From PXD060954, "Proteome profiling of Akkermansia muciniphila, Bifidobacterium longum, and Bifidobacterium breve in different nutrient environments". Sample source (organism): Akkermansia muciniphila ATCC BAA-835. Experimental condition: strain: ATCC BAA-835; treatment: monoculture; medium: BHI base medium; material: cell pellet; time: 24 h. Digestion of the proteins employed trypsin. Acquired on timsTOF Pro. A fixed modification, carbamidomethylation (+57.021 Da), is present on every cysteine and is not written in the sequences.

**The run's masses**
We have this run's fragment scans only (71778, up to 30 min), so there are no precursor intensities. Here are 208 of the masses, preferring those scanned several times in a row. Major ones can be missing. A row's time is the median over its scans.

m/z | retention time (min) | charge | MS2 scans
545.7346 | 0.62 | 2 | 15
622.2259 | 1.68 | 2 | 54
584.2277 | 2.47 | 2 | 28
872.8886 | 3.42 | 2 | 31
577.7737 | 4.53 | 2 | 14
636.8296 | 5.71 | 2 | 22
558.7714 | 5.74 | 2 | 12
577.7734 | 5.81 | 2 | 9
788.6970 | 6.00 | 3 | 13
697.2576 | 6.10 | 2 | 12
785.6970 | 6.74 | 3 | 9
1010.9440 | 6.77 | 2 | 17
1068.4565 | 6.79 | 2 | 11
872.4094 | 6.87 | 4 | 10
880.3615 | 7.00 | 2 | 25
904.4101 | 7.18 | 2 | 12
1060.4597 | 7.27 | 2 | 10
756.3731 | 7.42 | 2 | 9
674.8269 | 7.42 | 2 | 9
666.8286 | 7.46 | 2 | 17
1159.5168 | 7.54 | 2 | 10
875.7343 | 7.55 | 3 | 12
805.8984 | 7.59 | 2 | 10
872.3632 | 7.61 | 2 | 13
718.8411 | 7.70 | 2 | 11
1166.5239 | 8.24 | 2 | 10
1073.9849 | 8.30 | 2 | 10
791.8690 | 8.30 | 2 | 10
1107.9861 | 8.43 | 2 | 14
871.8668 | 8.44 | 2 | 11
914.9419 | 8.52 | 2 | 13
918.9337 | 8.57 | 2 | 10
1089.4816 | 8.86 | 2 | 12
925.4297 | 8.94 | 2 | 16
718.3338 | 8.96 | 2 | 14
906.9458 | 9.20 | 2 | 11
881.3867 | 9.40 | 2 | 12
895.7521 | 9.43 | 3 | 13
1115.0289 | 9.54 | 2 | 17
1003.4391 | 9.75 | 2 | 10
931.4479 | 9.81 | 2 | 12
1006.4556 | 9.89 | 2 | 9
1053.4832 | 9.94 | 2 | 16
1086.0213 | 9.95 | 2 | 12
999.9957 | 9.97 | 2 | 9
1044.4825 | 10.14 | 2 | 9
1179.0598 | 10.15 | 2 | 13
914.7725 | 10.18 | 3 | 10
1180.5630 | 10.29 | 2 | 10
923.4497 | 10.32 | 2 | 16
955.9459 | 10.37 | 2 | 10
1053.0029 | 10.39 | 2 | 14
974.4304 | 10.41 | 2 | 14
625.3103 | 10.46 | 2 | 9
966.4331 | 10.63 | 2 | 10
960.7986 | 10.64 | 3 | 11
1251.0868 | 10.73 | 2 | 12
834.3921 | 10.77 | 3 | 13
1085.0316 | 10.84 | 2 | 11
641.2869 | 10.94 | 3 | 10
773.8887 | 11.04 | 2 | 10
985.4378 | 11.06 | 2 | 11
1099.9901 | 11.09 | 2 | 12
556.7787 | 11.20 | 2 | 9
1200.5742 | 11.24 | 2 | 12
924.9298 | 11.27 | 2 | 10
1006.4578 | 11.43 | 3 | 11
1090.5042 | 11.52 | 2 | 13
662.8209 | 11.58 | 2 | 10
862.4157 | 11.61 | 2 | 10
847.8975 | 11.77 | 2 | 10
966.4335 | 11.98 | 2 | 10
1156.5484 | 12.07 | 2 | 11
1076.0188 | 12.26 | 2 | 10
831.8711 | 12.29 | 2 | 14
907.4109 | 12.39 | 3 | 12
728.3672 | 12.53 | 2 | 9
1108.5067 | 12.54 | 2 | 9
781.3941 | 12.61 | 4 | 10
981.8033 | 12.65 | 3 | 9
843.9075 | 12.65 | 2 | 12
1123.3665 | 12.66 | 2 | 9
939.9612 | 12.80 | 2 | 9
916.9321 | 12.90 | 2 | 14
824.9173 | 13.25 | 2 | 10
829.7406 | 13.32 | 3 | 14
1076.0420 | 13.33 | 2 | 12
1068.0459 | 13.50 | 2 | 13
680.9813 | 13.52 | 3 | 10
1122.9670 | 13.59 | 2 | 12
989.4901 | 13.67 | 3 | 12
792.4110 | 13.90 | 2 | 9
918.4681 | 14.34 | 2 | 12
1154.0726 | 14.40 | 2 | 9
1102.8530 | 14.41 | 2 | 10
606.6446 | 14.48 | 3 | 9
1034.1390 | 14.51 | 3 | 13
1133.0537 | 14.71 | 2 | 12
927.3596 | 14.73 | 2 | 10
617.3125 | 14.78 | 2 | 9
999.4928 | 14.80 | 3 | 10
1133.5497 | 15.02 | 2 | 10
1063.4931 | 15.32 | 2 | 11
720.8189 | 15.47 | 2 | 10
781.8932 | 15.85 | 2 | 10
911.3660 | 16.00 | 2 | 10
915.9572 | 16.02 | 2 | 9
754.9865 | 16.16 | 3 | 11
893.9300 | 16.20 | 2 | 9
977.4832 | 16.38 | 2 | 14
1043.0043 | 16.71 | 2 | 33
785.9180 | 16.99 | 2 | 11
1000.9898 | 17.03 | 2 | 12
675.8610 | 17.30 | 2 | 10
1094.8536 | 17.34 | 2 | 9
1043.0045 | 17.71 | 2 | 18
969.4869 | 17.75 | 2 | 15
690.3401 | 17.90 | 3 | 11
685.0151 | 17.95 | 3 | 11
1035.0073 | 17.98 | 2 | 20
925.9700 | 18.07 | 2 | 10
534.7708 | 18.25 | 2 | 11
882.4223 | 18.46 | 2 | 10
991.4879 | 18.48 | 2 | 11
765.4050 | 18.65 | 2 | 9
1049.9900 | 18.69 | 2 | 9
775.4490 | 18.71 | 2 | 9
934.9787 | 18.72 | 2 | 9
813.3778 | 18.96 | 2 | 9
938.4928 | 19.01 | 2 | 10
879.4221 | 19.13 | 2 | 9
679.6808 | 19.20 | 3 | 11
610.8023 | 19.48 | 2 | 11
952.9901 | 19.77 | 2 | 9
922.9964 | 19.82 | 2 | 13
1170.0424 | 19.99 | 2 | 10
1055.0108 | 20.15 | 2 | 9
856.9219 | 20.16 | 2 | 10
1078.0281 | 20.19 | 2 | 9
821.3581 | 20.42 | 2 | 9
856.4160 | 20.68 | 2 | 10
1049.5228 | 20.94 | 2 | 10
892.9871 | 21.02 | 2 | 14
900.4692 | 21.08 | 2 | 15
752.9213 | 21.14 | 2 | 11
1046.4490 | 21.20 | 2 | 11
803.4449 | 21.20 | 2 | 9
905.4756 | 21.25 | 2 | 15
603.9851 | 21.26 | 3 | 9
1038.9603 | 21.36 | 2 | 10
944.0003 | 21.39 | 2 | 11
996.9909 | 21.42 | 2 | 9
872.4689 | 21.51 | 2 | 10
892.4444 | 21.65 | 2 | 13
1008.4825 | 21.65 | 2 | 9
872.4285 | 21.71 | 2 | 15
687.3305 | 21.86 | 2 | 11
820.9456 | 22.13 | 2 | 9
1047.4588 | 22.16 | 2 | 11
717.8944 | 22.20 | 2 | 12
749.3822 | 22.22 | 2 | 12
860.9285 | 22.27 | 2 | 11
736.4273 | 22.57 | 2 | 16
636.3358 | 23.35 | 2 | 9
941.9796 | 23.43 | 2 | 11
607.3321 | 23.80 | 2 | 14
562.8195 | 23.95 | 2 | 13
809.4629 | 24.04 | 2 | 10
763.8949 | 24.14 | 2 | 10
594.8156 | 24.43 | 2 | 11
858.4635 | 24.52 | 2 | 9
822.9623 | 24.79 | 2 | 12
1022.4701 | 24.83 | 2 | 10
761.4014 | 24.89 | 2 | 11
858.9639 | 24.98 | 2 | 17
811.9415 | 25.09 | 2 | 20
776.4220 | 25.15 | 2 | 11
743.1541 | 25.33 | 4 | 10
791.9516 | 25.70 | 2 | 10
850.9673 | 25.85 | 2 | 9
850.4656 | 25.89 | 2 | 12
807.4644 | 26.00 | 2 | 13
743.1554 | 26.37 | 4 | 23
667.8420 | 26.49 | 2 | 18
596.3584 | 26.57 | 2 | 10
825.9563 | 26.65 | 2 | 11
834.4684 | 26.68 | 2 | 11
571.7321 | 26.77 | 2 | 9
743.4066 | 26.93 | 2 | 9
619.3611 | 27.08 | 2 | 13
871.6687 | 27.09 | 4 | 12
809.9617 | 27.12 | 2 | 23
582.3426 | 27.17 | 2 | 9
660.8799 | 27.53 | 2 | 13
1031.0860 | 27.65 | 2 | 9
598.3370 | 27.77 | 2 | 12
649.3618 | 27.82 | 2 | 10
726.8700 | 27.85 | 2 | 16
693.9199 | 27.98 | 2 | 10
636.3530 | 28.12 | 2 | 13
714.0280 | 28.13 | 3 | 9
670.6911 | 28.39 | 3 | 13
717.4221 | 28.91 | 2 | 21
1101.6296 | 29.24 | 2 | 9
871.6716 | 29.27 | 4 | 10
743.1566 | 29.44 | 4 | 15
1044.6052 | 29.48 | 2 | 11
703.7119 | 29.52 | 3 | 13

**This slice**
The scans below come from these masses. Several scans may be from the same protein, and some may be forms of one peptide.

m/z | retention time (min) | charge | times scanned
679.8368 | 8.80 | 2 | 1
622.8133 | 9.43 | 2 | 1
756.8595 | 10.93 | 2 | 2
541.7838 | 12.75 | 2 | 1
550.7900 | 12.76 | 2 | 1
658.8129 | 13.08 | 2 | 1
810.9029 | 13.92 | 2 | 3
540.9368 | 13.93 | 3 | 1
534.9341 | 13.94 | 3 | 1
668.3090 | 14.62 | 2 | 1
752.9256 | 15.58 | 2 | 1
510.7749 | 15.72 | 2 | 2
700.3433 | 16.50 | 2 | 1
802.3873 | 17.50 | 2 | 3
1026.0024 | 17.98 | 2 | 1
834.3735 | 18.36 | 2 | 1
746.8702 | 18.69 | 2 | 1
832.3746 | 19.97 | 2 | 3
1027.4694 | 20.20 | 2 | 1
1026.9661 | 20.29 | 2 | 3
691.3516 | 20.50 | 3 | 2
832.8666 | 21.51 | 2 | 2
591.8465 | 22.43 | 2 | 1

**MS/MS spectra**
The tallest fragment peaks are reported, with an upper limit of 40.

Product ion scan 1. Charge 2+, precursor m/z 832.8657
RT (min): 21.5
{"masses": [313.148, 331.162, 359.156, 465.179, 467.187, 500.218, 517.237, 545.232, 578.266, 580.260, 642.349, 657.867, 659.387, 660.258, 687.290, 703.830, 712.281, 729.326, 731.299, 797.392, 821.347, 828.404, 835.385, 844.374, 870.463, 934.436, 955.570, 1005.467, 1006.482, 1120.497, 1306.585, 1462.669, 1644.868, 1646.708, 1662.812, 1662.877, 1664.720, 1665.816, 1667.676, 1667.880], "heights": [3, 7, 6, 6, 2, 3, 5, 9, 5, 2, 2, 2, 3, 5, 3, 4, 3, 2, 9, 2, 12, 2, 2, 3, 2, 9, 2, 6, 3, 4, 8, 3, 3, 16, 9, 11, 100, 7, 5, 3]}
Interpretation: N[+0.9840]SGVWDALNELGDHH (strong, 95%)
Source protein: DUF177 domain-containing protein (Amuc_0267, B2UMG1)
Peak annotations: a4 at 331.16 | b4 at 359.16 | y4 at 465.18 | a5 at 517.24 | b5 at 545.23 | y5 at 578.27 | b6 at 660.26 | b7 at 731.30 | y7 at 821.35 | b8 at 844.37 | y8 at 934.44 | y9 at 1005.47 | y10 at 1120.50 | y11 at 1306.59 | y13 at 1462.67 | prec at 1664.72

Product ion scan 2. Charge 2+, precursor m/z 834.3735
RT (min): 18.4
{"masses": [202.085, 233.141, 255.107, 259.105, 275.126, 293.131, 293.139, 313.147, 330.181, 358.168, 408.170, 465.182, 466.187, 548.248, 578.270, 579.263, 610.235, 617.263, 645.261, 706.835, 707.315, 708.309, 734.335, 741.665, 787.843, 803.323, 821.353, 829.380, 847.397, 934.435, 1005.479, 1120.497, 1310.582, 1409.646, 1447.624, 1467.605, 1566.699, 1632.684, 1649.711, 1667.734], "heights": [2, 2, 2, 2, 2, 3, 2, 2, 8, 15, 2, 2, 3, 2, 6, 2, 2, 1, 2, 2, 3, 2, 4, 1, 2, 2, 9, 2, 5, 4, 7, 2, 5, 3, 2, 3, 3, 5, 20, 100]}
Relative to scan 1, this peptide measures about 3.02 Da heavier. The peaks in common include that scan's y4, y5, y7, y8, y9 and y10. Moved by the same mass: that scan's b5 to 548.25, b8 to 847.40.
Interpretation: NSGVW[+3.9949]DALNELGDHH (strong, 90%)
Source protein: DUF177 domain-containing protein (Amuc_0267, B2UMG1)
Peak annotations: b2 at 202.09 | b3 at 259.11 | y2-H2O at 275.13 | y2 at 293.14 | a4 at 330.18 | b4 at 358.17 | y3 at 408.17 | y4 at 465.18 | b5 at 548.25 | y5 at 578.27 | b6-H2O at 645.26 | y6 at 707.32 | y7 at 821.35 | b8-H2O at 829.38 | b8 at 847.40 | y8 at 934.44 | y9 at 1005.48 | y10 at 1120.50 | y11 at 1310.58 | y12 at 1409.65

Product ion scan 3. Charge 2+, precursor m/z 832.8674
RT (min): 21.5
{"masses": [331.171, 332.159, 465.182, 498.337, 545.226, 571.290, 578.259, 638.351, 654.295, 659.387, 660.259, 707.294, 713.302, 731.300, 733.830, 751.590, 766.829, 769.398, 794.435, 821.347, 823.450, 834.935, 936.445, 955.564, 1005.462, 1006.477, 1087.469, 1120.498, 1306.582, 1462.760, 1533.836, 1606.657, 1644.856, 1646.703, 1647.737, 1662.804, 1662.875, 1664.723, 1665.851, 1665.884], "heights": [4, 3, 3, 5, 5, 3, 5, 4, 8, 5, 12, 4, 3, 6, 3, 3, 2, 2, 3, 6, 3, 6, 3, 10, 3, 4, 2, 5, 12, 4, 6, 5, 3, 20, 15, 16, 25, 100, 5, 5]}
Same precursor as scan 1 and at about the same time. The peaks in common include scan 1's b6, b7, y4, y5, y7, y9, y10 and y11.
Interpretation: N[+0.9840]SGVWDALNELGDHH (strong, 95%)
Source protein: DUF177 domain-containing protein (Amuc_0267, B2UMG1)
Peak annotations: y4 at 465.18 | b5 at 545.23 | y5 at 578.26 | b6 at 660.26 | b7-H2O at 713.30 | b7 at 731.30 | y14-NH3++ at 766.83 | y7 at 821.35 | y9 at 1005.46 | b10 at 1087.47 | y10 at 1120.50 | y11 at 1306.58 | prec at 1664.72

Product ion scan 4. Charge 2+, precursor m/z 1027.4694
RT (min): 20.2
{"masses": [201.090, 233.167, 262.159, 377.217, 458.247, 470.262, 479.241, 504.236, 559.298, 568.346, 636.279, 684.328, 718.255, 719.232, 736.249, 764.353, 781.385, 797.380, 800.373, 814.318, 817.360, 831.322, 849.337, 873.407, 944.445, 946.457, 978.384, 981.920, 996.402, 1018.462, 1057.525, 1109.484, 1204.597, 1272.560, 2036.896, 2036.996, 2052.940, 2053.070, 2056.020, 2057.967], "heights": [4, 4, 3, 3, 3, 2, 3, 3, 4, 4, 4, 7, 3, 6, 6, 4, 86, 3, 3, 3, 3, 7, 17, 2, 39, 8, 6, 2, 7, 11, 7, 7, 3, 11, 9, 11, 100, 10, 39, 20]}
Interpretation: ECSGSTNIFIYPPYNYK via the M+1 peak (strong, 90%)
Source protein: S-adenosylmethionine:tRNA ribosyltransferase-isomerase (queA, B2UQ15)
Peak annotations: y5 at 684.33 | b7-NH3 at 719.23 | b7 at 736.25 | y6-NH3 at 764.35 | y6 at 781.39 | b8-H2O at 831.32 | b8 at 849.34 | y7 at 944.45 | b9-H2O at 978.38 | b9 at 996.40 | prec-NH3++ at 1018.46 | y8 at 1057.53 | b10 at 1109.48 | y9 at 1204.60 | b11 at 1272.56

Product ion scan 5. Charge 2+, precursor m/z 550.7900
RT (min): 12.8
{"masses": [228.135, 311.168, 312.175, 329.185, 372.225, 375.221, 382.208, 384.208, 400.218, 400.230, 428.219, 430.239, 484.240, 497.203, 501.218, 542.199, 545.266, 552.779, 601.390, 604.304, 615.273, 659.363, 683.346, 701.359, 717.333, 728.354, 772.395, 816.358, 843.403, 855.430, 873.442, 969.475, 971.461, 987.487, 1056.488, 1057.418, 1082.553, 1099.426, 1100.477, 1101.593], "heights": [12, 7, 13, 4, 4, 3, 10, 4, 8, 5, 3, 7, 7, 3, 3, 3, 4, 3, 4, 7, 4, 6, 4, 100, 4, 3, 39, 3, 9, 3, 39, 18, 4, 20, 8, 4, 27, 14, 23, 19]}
Interpretation: INTAPSSPWK (very strong, 99%)
Source protein: Uncharacterized phage-associated protein-like protein (Amuc_2017, B2UP56)
Peak annotations: b2 at 228.14 | b3-H2O at 311.17 | b3 at 329.19 | a4 at 372.23 | b4-H2O at 382.21 | b4 at 400.22 | y8-H2O++ at 428.22 | y3 at 430.24 | y5 at 604.30 | y6-H2O at 683.35 | y6 at 701.36 | y7 at 772.40 | y8-H2O at 855.43 | y8 at 873.44 | y9-H2O at 969.48 | y9 at 987.49

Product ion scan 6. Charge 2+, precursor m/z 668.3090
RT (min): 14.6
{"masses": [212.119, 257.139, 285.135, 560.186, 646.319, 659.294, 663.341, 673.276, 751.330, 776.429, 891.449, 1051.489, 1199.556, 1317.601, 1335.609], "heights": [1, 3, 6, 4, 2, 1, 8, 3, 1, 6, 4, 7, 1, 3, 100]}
Interpretation: HFCDLPEYVR (strong, 90%)
Source protein: S-adenosylmethionine:tRNA ribosyltransferase-isomerase (queA, B2UQ15)
Peak annotations: a2 at 257.14 | b2 at 285.14 | b4 at 560.19 | y5-NH3 at 646.32 | prec-H2O++ at 659.29 | y5 at 663.34 | b5 at 673.28 | y6 at 776.43 | y7 at 891.45 | y8 at 1051.49 | prec at 1335.61

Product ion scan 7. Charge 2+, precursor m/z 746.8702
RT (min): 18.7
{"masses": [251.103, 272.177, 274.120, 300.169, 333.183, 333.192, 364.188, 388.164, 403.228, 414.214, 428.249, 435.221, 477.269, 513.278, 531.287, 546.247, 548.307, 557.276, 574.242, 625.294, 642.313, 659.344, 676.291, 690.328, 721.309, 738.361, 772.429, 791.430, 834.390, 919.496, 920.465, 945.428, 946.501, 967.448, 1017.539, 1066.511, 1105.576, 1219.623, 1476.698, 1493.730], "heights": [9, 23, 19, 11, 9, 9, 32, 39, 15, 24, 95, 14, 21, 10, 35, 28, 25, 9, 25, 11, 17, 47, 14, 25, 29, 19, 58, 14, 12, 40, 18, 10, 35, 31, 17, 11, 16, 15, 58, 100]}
Interpretation: LCNWFIQQANAK (very strong, 99%)
Source protein: Uncharacterized phage-associated protein-like protein (Amuc_2017, B2UP56)
Peak annotations: b2 at 274.12 | b3 at 388.16 | y4 at 403.23 | y5 at 531.29 | a4 at 546.25 | b4 at 574.24 | y6-NH3 at 642.31 | y6 at 659.34 | y11++ at 690.33 | b5 at 721.31 | prec-NH3++ at 738.36 | y7 at 772.43 | b6 at 834.39 | y8 at 919.50 | b7-NH3 at 945.43 | y9 at 1105.58 | y10 at 1219.62
Another precursor seems to contribute: SYILAPTGLQVGM[+15.9949]K, charge 2, m/z 747.40; its peaks: b2 at 251.10 | b3 at 364.19 | b4 at 477.27 | b5 at 548.31 | y9 at 946.50 | y10 at 1017.54

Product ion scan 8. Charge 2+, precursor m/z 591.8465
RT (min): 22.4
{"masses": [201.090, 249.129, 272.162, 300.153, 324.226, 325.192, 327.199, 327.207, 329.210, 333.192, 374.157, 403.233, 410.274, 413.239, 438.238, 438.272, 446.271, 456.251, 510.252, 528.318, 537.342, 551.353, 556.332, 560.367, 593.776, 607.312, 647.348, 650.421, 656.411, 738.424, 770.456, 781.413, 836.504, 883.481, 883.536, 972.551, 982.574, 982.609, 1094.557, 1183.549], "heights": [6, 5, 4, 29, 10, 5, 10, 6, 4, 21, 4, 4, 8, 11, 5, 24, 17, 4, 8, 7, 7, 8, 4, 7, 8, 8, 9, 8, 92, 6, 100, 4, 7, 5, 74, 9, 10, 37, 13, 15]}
Interpretation: AEVLNPLLWK (very strong, 99%)
Source protein: S-adenosylmethionine:tRNA ribosyltransferase-isomerase (queA, B2UQ15)
Peak annotations: b2 at 201.09 | a3 at 272.16 | b3 at 300.15 | int. PLL at 324.23 | y2 at 333.19 | b4 at 413.24 | int. LNPL at 438.27 | y3 at 446.27 | b5-NH3 at 510.25 | y9++ at 556.33 | b6-NH3 at 607.31 | y5 at 656.41 | y6 at 770.46 | y7 at 883.54 | y8 at 982.61

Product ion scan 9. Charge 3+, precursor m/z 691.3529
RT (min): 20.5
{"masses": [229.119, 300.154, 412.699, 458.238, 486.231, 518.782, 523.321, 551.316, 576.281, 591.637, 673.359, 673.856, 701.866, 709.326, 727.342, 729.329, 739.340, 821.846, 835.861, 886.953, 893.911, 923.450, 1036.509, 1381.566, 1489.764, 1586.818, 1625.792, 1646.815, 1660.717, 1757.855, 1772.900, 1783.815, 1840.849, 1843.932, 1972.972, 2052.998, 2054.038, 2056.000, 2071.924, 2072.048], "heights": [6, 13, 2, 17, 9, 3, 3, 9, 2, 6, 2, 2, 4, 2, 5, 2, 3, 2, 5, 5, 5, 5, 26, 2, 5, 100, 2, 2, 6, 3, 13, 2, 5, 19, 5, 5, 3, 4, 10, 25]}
Interpretation: VEAWPSGPVLPSIYHEYK (very strong, 99%)
Source protein: Uncharacterized phage-associated protein-like protein (Amuc_2017, B2UP56)
Peak annotations: b2 at 229.12 | b3 at 300.15 | a4 at 458.24 | b4 at 486.23 | int. PSGPVL at 551.32 | y4 at 576.28 | y15+++ at 591.64 | y11++ at 673.36 | y11++ iso1 at 673.86 | y12++ at 701.87 | b7-H2O at 709.33 | b7 at 727.34 | y5 at 739.34 | y15++ at 886.95 | b9 at 923.45 | y8 at 1036.51 | y13 at 1489.76 | y14 at 1586.82 | y15 at 1772.90 | y16 at 1843.93 | y17 at 1972.97 | prec at 2072.05

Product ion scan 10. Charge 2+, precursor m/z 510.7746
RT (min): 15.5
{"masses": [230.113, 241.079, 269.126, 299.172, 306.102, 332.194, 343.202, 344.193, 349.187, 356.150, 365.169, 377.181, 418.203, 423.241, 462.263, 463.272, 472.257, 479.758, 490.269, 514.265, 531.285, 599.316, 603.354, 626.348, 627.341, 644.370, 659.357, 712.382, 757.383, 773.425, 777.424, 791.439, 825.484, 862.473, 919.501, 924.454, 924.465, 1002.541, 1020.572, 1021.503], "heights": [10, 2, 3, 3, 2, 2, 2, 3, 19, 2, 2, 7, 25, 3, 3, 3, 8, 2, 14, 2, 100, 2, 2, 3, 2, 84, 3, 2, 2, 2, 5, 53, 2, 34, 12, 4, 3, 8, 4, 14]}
Interpretation: TGAFLINER (very strong, 99%)
Source protein: Uncharacterized phage-associated protein-like protein (Amuc_2017, B2UP56)
Peak annotations: b3 at 230.11 | int. AFL at 332.19 | a4 at 349.19 | b4 at 377.18 | y3 at 418.20 | b5-H2O at 472.26 | b5 at 490.27 | y4-NH3 at 514.27 | y4 at 531.29 | b6 at 603.35 | y5-NH3 at 627.34 | y5 at 644.37 | y6-H2O at 773.43 | y6 at 791.44 | y7 at 862.47 | y8 at 919.50

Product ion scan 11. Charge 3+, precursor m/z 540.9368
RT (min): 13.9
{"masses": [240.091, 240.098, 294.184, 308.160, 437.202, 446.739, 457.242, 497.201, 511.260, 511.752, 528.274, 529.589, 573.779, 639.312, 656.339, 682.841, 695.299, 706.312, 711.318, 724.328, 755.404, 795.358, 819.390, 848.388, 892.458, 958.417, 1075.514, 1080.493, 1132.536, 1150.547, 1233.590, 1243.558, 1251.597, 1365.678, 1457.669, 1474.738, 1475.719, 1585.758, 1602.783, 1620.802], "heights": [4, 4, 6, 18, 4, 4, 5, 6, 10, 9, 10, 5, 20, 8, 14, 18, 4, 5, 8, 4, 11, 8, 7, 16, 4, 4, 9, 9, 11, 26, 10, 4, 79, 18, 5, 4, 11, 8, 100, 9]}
Interpretation: QQITEEHVQAYFK (very strong, 99%)
Source protein: Uncharacterized phage-associated protein-like protein (Amuc_2017, B2UP56)
Peak annotations: b2-NH3 at 240.10 | y2 at 294.18 | y7++ at 446.74 | y3 at 457.24 | y8++ at 511.26 | y4 at 528.27 | b10-H2O++ at 573.78 | y5-NH3 at 639.31 | y5 at 656.34 | y11++ at 682.84 | b6-H2O at 711.32 | y6 at 755.40 | b7-H2O at 848.39 | y7 at 892.46 | b9-H2O at 1075.51 | y9-H2O at 1132.54 | y9 at 1150.55 | y10-H2O at 1233.59 | y10 at 1251.60 | b12-NH3 at 1457.67 | y12-H2O at 1474.74 | y12-NH3 at 1475.72 | prec at 1620.80

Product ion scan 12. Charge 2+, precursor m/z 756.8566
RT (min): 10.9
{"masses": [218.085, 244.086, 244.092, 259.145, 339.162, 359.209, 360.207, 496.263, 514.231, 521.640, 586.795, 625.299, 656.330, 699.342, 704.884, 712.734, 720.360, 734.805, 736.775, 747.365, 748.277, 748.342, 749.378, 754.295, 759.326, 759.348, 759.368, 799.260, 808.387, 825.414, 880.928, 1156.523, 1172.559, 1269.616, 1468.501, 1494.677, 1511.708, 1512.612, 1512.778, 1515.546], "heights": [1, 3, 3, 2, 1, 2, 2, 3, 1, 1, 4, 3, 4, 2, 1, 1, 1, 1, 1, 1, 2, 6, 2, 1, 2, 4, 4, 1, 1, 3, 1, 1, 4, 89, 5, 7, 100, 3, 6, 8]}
Interpretation: DQPPYSSIEHPSR (very strong, 99%)
Source protein: Uncharacterized phage-associated protein-like protein (Amuc_2017, B2UP56)
Peak annotations: b2 at 244.09 | y3 at 359.21 | y4 at 496.26 | y10++ at 586.80 | y5 at 625.30 | y12++ at 699.34 | prec-NH3++ at 748.34 | y7-NH3 at 808.39 | y7 at 825.41 | y10 at 1172.56 | y11 at 1269.62

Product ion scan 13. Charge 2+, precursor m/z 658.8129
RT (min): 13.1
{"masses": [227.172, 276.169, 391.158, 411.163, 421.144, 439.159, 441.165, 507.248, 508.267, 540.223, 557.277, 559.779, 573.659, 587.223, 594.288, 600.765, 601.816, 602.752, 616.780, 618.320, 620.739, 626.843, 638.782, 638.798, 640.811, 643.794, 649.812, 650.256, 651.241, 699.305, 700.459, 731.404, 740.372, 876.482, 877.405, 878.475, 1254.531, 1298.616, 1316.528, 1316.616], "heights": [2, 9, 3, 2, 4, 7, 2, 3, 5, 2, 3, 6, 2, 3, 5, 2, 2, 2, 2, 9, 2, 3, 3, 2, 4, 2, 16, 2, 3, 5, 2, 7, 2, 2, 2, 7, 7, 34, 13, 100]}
Interpretation: EGDHFILNDTR (very strong, 99%)
Source protein: S-adenosylmethionine:tRNA ribosyltransferase-isomerase (queA, B2UQ15)
Peak annotations: y2 at 276.17 | a4 at 411.16 | b4-H2O at 421.14 | b4 at 439.16 | y8++ at 508.27 | y9-NH3++ at 557.28 | y10++ at 594.29 | y5 at 618.32 | prec-H2O++ at 649.81 | b6 at 699.31 | y6 at 731.40 | y7 at 878.48 | prec at 1316.62

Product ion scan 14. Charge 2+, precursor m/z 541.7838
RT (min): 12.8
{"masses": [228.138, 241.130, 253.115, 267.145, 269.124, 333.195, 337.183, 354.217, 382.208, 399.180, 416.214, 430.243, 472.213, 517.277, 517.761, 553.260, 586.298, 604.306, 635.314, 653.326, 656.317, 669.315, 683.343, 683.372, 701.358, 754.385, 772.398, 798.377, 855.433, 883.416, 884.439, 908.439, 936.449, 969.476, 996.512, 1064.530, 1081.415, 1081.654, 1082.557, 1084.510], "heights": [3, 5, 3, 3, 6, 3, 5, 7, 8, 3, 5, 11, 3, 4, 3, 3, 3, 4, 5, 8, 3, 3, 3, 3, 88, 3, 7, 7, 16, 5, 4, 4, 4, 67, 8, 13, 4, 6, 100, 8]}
Relative to scan 5, this peptide measures about 18.01 Da lighter. Shared peaks include scan 5's b2, y3, y5, y6 and y7. Moved by the same mass: scan 5's b4 to 382.21, y8 to 855.43, y9 to 969.48.
Interpretation: INT[-18.0106]APSSPWK (strong, 90%)
Source protein: Uncharacterized phage-associated protein-like protein (Amuc_2017, B2UP56)
Peak annotations: b2 at 228.14 | int. NT[-18.0106]A at 269.12 | y2 at 333.20 | b4 at 382.21 | y3 at 430.24 | y4 at 517.28 | y5-H2O at 586.30 | y5 at 604.31 | b7-H2O at 635.31 | b7 at 653.33 | y6-H2O at 683.34 | y6 at 701.36 | y7-H2O at 754.39 | y7 at 772.40 | y8 at 855.43 | b9 at 936.45 | y9 at 969.48 | prec at 1082.56

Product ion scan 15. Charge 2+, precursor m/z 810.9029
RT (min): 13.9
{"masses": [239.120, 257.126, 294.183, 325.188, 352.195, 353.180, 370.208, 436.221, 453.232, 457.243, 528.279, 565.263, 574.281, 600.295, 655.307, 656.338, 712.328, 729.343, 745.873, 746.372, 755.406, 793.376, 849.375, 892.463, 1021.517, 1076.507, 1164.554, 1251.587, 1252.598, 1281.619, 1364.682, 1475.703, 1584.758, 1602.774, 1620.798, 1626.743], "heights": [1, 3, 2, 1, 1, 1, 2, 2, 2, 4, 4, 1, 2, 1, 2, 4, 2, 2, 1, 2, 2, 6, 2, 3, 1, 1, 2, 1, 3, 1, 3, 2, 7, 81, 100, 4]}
Same neutral mass as scan 11, at another charge and at about the same time. The peaks in common include that scan's y2, y3, y4, y5, y6, y7 and y10.
Interpretation: QQITEEHVQAYFK (very strong, 99%)
Source protein: Uncharacterized phage-associated protein-like protein (Amuc_2017, B2UP56)
Peak annotations: b2 at 257.13 | y2 at 294.18 | b3-H2O at 352.20 | b3-NH3 at 353.18 | b3 at 370.21 | y3 at 457.24 | y4 at 528.28 | b10-NH3++ at 574.28 | b5 at 600.30 | b11-H2O++ at 655.31 | y5 at 656.34 | b6 at 729.34 | y6 at 755.41 | b7-NH3 at 849.38 | y7 at 892.46 | y8 at 1021.52 | b9-NH3 at 1076.51 | b10 at 1164.55 | y10 at 1251.59 | y11 at 1364.68 | y12-NH3 at 1475.70 | prec at 1620.80

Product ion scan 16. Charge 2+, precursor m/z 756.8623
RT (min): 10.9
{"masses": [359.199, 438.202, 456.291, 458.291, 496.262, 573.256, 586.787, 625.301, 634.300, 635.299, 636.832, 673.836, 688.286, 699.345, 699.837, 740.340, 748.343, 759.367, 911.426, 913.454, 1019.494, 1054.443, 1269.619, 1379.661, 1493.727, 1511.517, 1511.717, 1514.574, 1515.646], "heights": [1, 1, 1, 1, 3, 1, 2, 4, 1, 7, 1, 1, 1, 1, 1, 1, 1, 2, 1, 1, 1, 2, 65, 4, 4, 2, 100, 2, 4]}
The same precursor as scan 12 and at about the same time. Shared peaks include scan 12's y3, y4, y5, y10++, y11 and y12++.
Interpretation: DQPPYSSIEHPSR (strong, 90%)
Source protein: Uncharacterized phage-associated protein-like protein (Amuc_2017, B2UP56)
Peak annotations: y3 at 359.20 | b4 at 438.20 | y4 at 496.26 | y10++ at 586.79 | y5 at 625.30 | b6 at 688.29 | y12++ at 699.35 | prec-NH3++ at 748.34 | y11 at 1269.62 | y12-H2O at 1379.66

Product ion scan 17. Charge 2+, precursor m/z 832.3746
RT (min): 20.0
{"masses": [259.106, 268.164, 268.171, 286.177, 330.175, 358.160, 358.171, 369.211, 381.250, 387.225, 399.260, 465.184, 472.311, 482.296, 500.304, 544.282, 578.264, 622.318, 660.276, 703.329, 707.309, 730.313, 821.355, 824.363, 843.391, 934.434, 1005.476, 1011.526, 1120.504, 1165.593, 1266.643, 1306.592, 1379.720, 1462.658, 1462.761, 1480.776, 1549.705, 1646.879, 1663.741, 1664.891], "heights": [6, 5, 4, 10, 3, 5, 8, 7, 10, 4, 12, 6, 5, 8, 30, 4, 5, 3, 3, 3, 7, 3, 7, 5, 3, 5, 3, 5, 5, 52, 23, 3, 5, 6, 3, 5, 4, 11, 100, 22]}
Compared with scan 1, this peptide measures about 0.98 Da lighter. The peaks in common include that scan's y4, y5, y7, y8, y9, y10, y11 and y13. Shifted by that mass: that scan's b4 to 358.17, b7 to 730.31, b8 to 843.39.
Interpretation: NSGVWDALNELGDHH (very strong, 99%)
Source protein: DUF177 domain-containing protein (Amuc_0267, B2UMG1)
Peak annotations: b3 at 259.11 | a4 at 330.18 | b4 at 358.17 | y4 at 465.18 | y5 at 578.26 | y12++ at 703.33 | y6 at 707.31 | b7 at 730.31 | y7 at 821.36 | b8 at 843.39 | y8 at 934.43 | y9 at 1005.48 | y10 at 1120.50 | y11 at 1306.59 | y13 at 1462.66 | y14 at 1549.71 | prec at 1663.74
Another precursor seems to contribute: AITITPGPIQEGPWGK, charge 2, m/z 832.95; its peaks: b3 at 286.18 | b4 at 399.26 | b5 at 500.30 | y9 at 1011.53 | y11 at 1165.59 | y12 at 1266.64 | y14 at 1480.78

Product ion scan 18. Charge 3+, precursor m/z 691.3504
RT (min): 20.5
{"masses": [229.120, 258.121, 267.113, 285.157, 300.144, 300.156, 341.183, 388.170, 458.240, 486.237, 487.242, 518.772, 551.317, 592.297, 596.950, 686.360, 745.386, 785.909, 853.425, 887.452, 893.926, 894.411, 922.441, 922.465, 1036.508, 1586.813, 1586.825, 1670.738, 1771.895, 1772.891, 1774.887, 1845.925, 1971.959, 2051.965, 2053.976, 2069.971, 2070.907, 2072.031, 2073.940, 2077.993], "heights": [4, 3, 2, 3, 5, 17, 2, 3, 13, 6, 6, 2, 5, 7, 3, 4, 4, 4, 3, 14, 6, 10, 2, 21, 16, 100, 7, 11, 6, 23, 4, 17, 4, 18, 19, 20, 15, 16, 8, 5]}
Same precursor as scan 9 and at about the same time. Recurring here: scan 9's b2, b3, b4, y8, y14 and y15.
Interpretation: VEAWPSGPVLPSIYHEYK (strong, 90%)
Source protein: Uncharacterized phage-associated protein-like protein (Amuc_2017, B2UP56)
Peak annotations: b2 at 229.12 | b3 at 300.16 | int. SGPV at 341.18 | a4 at 458.24 | b4 at 486.24 | int. PSGPVL at 551.32 | y13++ at 745.39 | y7-NH3 at 922.44 | y16++ at 922.47 | y8 at 1036.51 | y14 at 1586.83 | y15 at 1772.89

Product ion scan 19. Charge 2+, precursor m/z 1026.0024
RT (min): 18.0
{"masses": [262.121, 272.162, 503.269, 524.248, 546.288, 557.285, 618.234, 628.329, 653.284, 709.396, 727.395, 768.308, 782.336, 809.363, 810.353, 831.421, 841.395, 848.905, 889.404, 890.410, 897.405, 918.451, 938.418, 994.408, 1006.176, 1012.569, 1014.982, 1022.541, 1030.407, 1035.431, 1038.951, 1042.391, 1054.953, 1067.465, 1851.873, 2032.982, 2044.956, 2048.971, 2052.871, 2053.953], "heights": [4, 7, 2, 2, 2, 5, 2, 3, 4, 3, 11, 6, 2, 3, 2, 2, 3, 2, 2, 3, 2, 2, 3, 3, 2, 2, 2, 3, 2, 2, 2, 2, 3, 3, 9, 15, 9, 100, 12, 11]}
Interpretation: TVAVGEAVGTVEGIDEEGYR (strong, 90%)
Source protein: S-adenosylmethionine:tRNA ribosyltransferase-isomerase (queA, B2UQ15)
Peak annotations: b3 at 272.16 | y4 at 524.25 | b6 at 557.29 | b7 at 628.33 | y5 at 653.28 | b8-H2O at 709.40 | b8 at 727.40 | y6 at 768.31 | y17++ at 890.41 | y8 at 938.42 | y9 at 1067.47

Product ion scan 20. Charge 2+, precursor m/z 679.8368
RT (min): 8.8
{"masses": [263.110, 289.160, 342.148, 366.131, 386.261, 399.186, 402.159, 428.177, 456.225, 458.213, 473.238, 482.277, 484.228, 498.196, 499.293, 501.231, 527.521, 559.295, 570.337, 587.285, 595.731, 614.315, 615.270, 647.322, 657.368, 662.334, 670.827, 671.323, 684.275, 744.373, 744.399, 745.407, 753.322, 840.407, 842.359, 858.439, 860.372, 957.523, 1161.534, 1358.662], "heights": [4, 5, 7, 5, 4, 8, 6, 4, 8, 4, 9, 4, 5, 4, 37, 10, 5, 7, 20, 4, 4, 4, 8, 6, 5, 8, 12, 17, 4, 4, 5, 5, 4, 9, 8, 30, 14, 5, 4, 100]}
Interpretation: EGGTGVNSSAPIRN (very strong, 99%)
Source protein: DUF177 domain-containing protein (Amuc_0267, B2UMG1)
Peak annotations: y2 at 289.16 | b5 at 402.16 | y4-NH3 at 482.28 | y4 at 499.29 | b6 at 501.23 | y5 at 570.34 | b7 at 615.27 | y6 at 657.37 | prec-H2O++ at 670.83 | prec-NH3++ at 671.32 | y7 at 744.40 | b10-H2O at 842.36 | y8 at 858.44 | b10 at 860.37 | y9 at 957.52 | prec at 1358.66

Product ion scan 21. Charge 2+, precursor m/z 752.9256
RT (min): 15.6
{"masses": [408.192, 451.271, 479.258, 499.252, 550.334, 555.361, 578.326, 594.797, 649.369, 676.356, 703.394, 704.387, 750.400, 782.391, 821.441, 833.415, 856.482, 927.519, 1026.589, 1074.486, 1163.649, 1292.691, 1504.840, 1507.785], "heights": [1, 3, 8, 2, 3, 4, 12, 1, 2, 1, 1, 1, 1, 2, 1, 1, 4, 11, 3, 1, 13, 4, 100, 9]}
Interpretation: VLEHVATAEGLPLR (very strong, 99%)
Source protein: S-adenosylmethionine:tRNA ribosyltransferase-isomerase (queA, B2UQ15)
Peak annotations: b4 at 479.26 | a5 at 550.33 | y5 at 555.36 | b5 at 578.33 | b6 at 649.37 | y13++ at 703.39 | b7 at 750.40 | b8 at 821.44 | y8 at 856.48 | y9 at 927.52 | y10 at 1026.59 | y11 at 1163.65 | y12 at 1292.69 | prec at 1504.84

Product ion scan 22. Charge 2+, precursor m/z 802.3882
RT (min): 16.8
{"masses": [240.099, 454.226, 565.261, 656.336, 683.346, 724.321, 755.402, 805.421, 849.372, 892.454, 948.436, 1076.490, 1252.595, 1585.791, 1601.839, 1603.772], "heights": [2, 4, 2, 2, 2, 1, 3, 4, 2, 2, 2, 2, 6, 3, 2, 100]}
Relative to scan 11, this peptide measures about 17.03 Da lighter. Shared peaks include scan 11's y5, y6 and y7.
Interpretation: [-17.0265]-QQITEEHVQAYFK (very strong, 99%)
Source protein: Uncharacterized phage-associated protein-like protein (Amuc_2017, B2UP56)
Peak annotations: b2 at 240.10 | b4 at 454.23 | b5-H2O at 565.26 | y5 at 656.34 | y6 at 755.40 | b7 at 849.37 | y7 at 892.45 | b8 at 948.44 | b9 at 1076.49 | prec at 1603.77

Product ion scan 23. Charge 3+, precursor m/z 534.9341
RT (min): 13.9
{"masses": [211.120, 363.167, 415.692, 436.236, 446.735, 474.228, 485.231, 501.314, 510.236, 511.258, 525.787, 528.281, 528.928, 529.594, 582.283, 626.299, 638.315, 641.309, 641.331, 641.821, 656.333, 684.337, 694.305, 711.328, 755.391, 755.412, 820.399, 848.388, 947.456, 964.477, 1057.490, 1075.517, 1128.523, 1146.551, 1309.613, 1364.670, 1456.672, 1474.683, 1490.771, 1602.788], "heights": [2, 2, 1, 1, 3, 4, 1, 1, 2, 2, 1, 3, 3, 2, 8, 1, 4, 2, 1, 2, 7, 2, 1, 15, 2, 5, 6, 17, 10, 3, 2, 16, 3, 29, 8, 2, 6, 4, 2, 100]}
Interpretation: not identified

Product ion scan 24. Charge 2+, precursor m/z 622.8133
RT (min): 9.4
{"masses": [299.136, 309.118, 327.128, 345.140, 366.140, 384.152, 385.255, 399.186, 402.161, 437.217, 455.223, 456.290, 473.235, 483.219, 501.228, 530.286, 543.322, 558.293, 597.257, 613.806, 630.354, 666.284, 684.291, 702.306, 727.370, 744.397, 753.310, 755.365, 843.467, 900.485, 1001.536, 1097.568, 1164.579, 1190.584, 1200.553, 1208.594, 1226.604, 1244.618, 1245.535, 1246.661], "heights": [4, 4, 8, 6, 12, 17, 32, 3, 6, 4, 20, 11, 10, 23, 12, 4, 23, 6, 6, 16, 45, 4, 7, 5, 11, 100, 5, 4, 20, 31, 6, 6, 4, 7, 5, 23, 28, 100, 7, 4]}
Against scan 20, this peptide measures about 114.05 Da lighter. The peaks in common include scan 20's b5 and b6. Moved by the same mass: scan 20's y4 to 385.26 (y3 here), y5 to 456.29 (y4 here), y6 to 543.32 (y5 here), y7 to 630.35 (y6 here), y8 to 744.40 (y7 here).
Interpretation: EGGTGVNSSAPIR (very strong, 99%)
Source protein: DUF177 domain-containing protein (Amuc_0267, B2UMG1)
Peak annotations: b4-H2O at 327.13 | b4 at 345.14 | b5-H2O at 384.15 | y3 at 385.26 | b5 at 402.16 | y4 at 456.29 | a6 at 473.24 | b6-H2O at 483.22 | b6 at 501.23 | y5 at 543.32 | y12++ at 558.29 | b7-H2O at 597.26 | prec-H2O++ at 613.81 | y6 at 630.35 | b8-H2O at 684.29 | b8 at 702.31 | y7-NH3 at 727.37 | y7 at 744.40 | y8 at 843.47 | y9 at 900.49 | y10 at 1001.54 | y12-H2O at 1097.57 | prec at 1244.62

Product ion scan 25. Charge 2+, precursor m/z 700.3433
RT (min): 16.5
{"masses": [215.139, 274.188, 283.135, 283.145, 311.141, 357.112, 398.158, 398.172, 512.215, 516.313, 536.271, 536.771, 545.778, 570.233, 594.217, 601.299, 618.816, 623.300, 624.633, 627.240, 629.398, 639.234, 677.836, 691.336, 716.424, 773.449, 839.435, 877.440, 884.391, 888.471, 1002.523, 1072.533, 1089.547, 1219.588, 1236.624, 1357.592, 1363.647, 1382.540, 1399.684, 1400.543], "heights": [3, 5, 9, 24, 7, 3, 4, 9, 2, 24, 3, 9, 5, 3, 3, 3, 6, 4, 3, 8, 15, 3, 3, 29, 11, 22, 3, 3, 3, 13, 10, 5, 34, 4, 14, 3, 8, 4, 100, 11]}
Interpretation: YFSNDGSIEIVR (very strong, 99%)
Source protein: S-adenosylmethionine:tRNA ribosyltransferase-isomerase (queA, B2UQ15)
Peak annotations: y2 at 274.19 | a2 at 283.15 | b2 at 311.14 | b3 at 398.17 | b4 at 512.22 | y4 at 516.31 | y10-H2O++ at 536.27 | y10-NH3++ at 536.77 | y11++ at 618.82 | b5 at 627.24 | y5 at 629.40 | prec-H2O++ at 691.34 | y6 at 716.42 | y7 at 773.45 | b8 at 884.39 | y8 at 888.47 | y9 at 1002.52 | y10-NH3 at 1072.53 | y10 at 1089.55 | y11-NH3 at 1219.59 | y11 at 1236.62 | prec at 1399.68

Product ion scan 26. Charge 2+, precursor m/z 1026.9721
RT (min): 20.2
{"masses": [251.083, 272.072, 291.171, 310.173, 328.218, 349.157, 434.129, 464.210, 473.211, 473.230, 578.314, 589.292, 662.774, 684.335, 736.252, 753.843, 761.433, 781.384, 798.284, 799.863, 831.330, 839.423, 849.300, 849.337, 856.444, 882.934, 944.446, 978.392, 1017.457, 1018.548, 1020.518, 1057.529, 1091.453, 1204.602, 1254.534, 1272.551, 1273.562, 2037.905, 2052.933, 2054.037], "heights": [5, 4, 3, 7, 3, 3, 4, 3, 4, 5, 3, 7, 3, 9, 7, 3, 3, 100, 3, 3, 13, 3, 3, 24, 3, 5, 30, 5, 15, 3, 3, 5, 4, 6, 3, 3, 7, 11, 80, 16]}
Interpretation: ECSGSTNIFIYPPYNYK (very strong, 99%)
Source protein: S-adenosylmethionine:tRNA ribosyltransferase-isomerase (queA, B2UQ15)
Peak annotations: b2-H2O at 272.07 | y2 at 310.17 | b4 at 434.13 | y5 at 684.34 | b7 at 736.25 | y6 at 781.38 | b8-H2O at 831.33 | b8 at 849.34 | y7 at 944.45 | b9-H2O at 978.39 | y8 at 1057.53 | y9 at 1204.60 | b11-H2O at 1254.53 | b11 at 1272.55 | prec at 2052.93

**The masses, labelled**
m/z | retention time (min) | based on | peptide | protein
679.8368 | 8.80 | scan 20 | EGGTGVNSSAPIRN | DUF177 domain-containing protein (B2UMG1)
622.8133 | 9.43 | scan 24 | EGGTGVNSSAPIR | DUF177 domain-containing protein (B2UMG1)
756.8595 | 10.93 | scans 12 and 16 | DQPPYSSIEHPSR | Uncharacterized phage-associated protein-like protein (B2UP56)
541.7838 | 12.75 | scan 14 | INT[-18.0106]APSSPWK | Uncharacterized phage-associated protein-like protein (B2UP56)
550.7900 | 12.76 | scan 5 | INTAPSSPWK | Uncharacterized phage-associated protein-like protein (B2UP56)
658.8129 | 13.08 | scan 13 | EGDHFILNDTR | queA
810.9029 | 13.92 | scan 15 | QQITEEHVQAYFK | Uncharacterized phage-associated protein-like protein (B2UP56)
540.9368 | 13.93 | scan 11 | QQITEEHVQAYFK | Uncharacterized phage-associated protein-like protein (B2UP56)
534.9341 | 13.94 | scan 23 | not assigned | -
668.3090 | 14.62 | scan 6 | HFCDLPEYVR | queA
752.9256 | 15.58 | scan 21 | VLEHVATAEGLPLR | queA
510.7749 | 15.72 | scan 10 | TGAFLINER | Uncharacterized phage-associated protein-like protein (B2UP56)
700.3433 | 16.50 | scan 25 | YFSNDGSIEIVR | queA
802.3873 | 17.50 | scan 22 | [-17.0265]-QQITEEHVQAYFK | Uncharacterized phage-associated protein-like protein (B2UP56)
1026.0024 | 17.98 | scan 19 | TVAVGEAVGTVEGIDEEGYR | queA
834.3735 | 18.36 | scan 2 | NSGVW[+3.9949]DALNELGDHH | DUF177 domain-containing protein (B2UMG1)
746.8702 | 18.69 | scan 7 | LCNWFIQQANAK | Uncharacterized phage-associated protein-like protein (B2UP56)
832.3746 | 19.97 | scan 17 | NSGVWDALNELGDHH | DUF177 domain-containing protein (B2UMG1)
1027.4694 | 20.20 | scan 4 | ECSGSTNIFIYPPYNYK via the M+1 peak | queA
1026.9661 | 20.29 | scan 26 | ECSGSTNIFIYPPYNYK | queA
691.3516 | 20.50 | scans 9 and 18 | VEAWPSGPVLPSIYHEYK | Uncharacterized phage-associated protein-like protein (B2UP56)
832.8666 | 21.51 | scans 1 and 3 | N[+0.9840]SGVWDALNELGDHH | DUF177 domain-containing protein (B2UMG1)
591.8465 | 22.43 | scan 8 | AEVLNPLLWK | queA

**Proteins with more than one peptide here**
- Scans 1, 2, 3, 17, 20 and 24: 3 peptides of DUF177 domain-containing protein (Amuc_0267, B2UMG1). These scans cover residues 136-163 of its 163 residues.
- Scans 4, 6, 8, 13, 19, 21, 25 and 26: 7 peptides of S-adenosylmethionine:tRNA ribosyltransferase-isomerase (queA, B2UQ15). These scans cover residues 46-66, 72-93, 107-126 and 246-276 of its 329 residues.
- Scans 5, 7, 9, 10, 11, 12, 14, 15, 16, 18 and 22: 6 peptides of Uncharacterized phage-associated protein-like protein (Amuc_2017, B2UP56). These scans cover residues 17-28, 52-91, 124-133 and 145-157 of its 161 residues.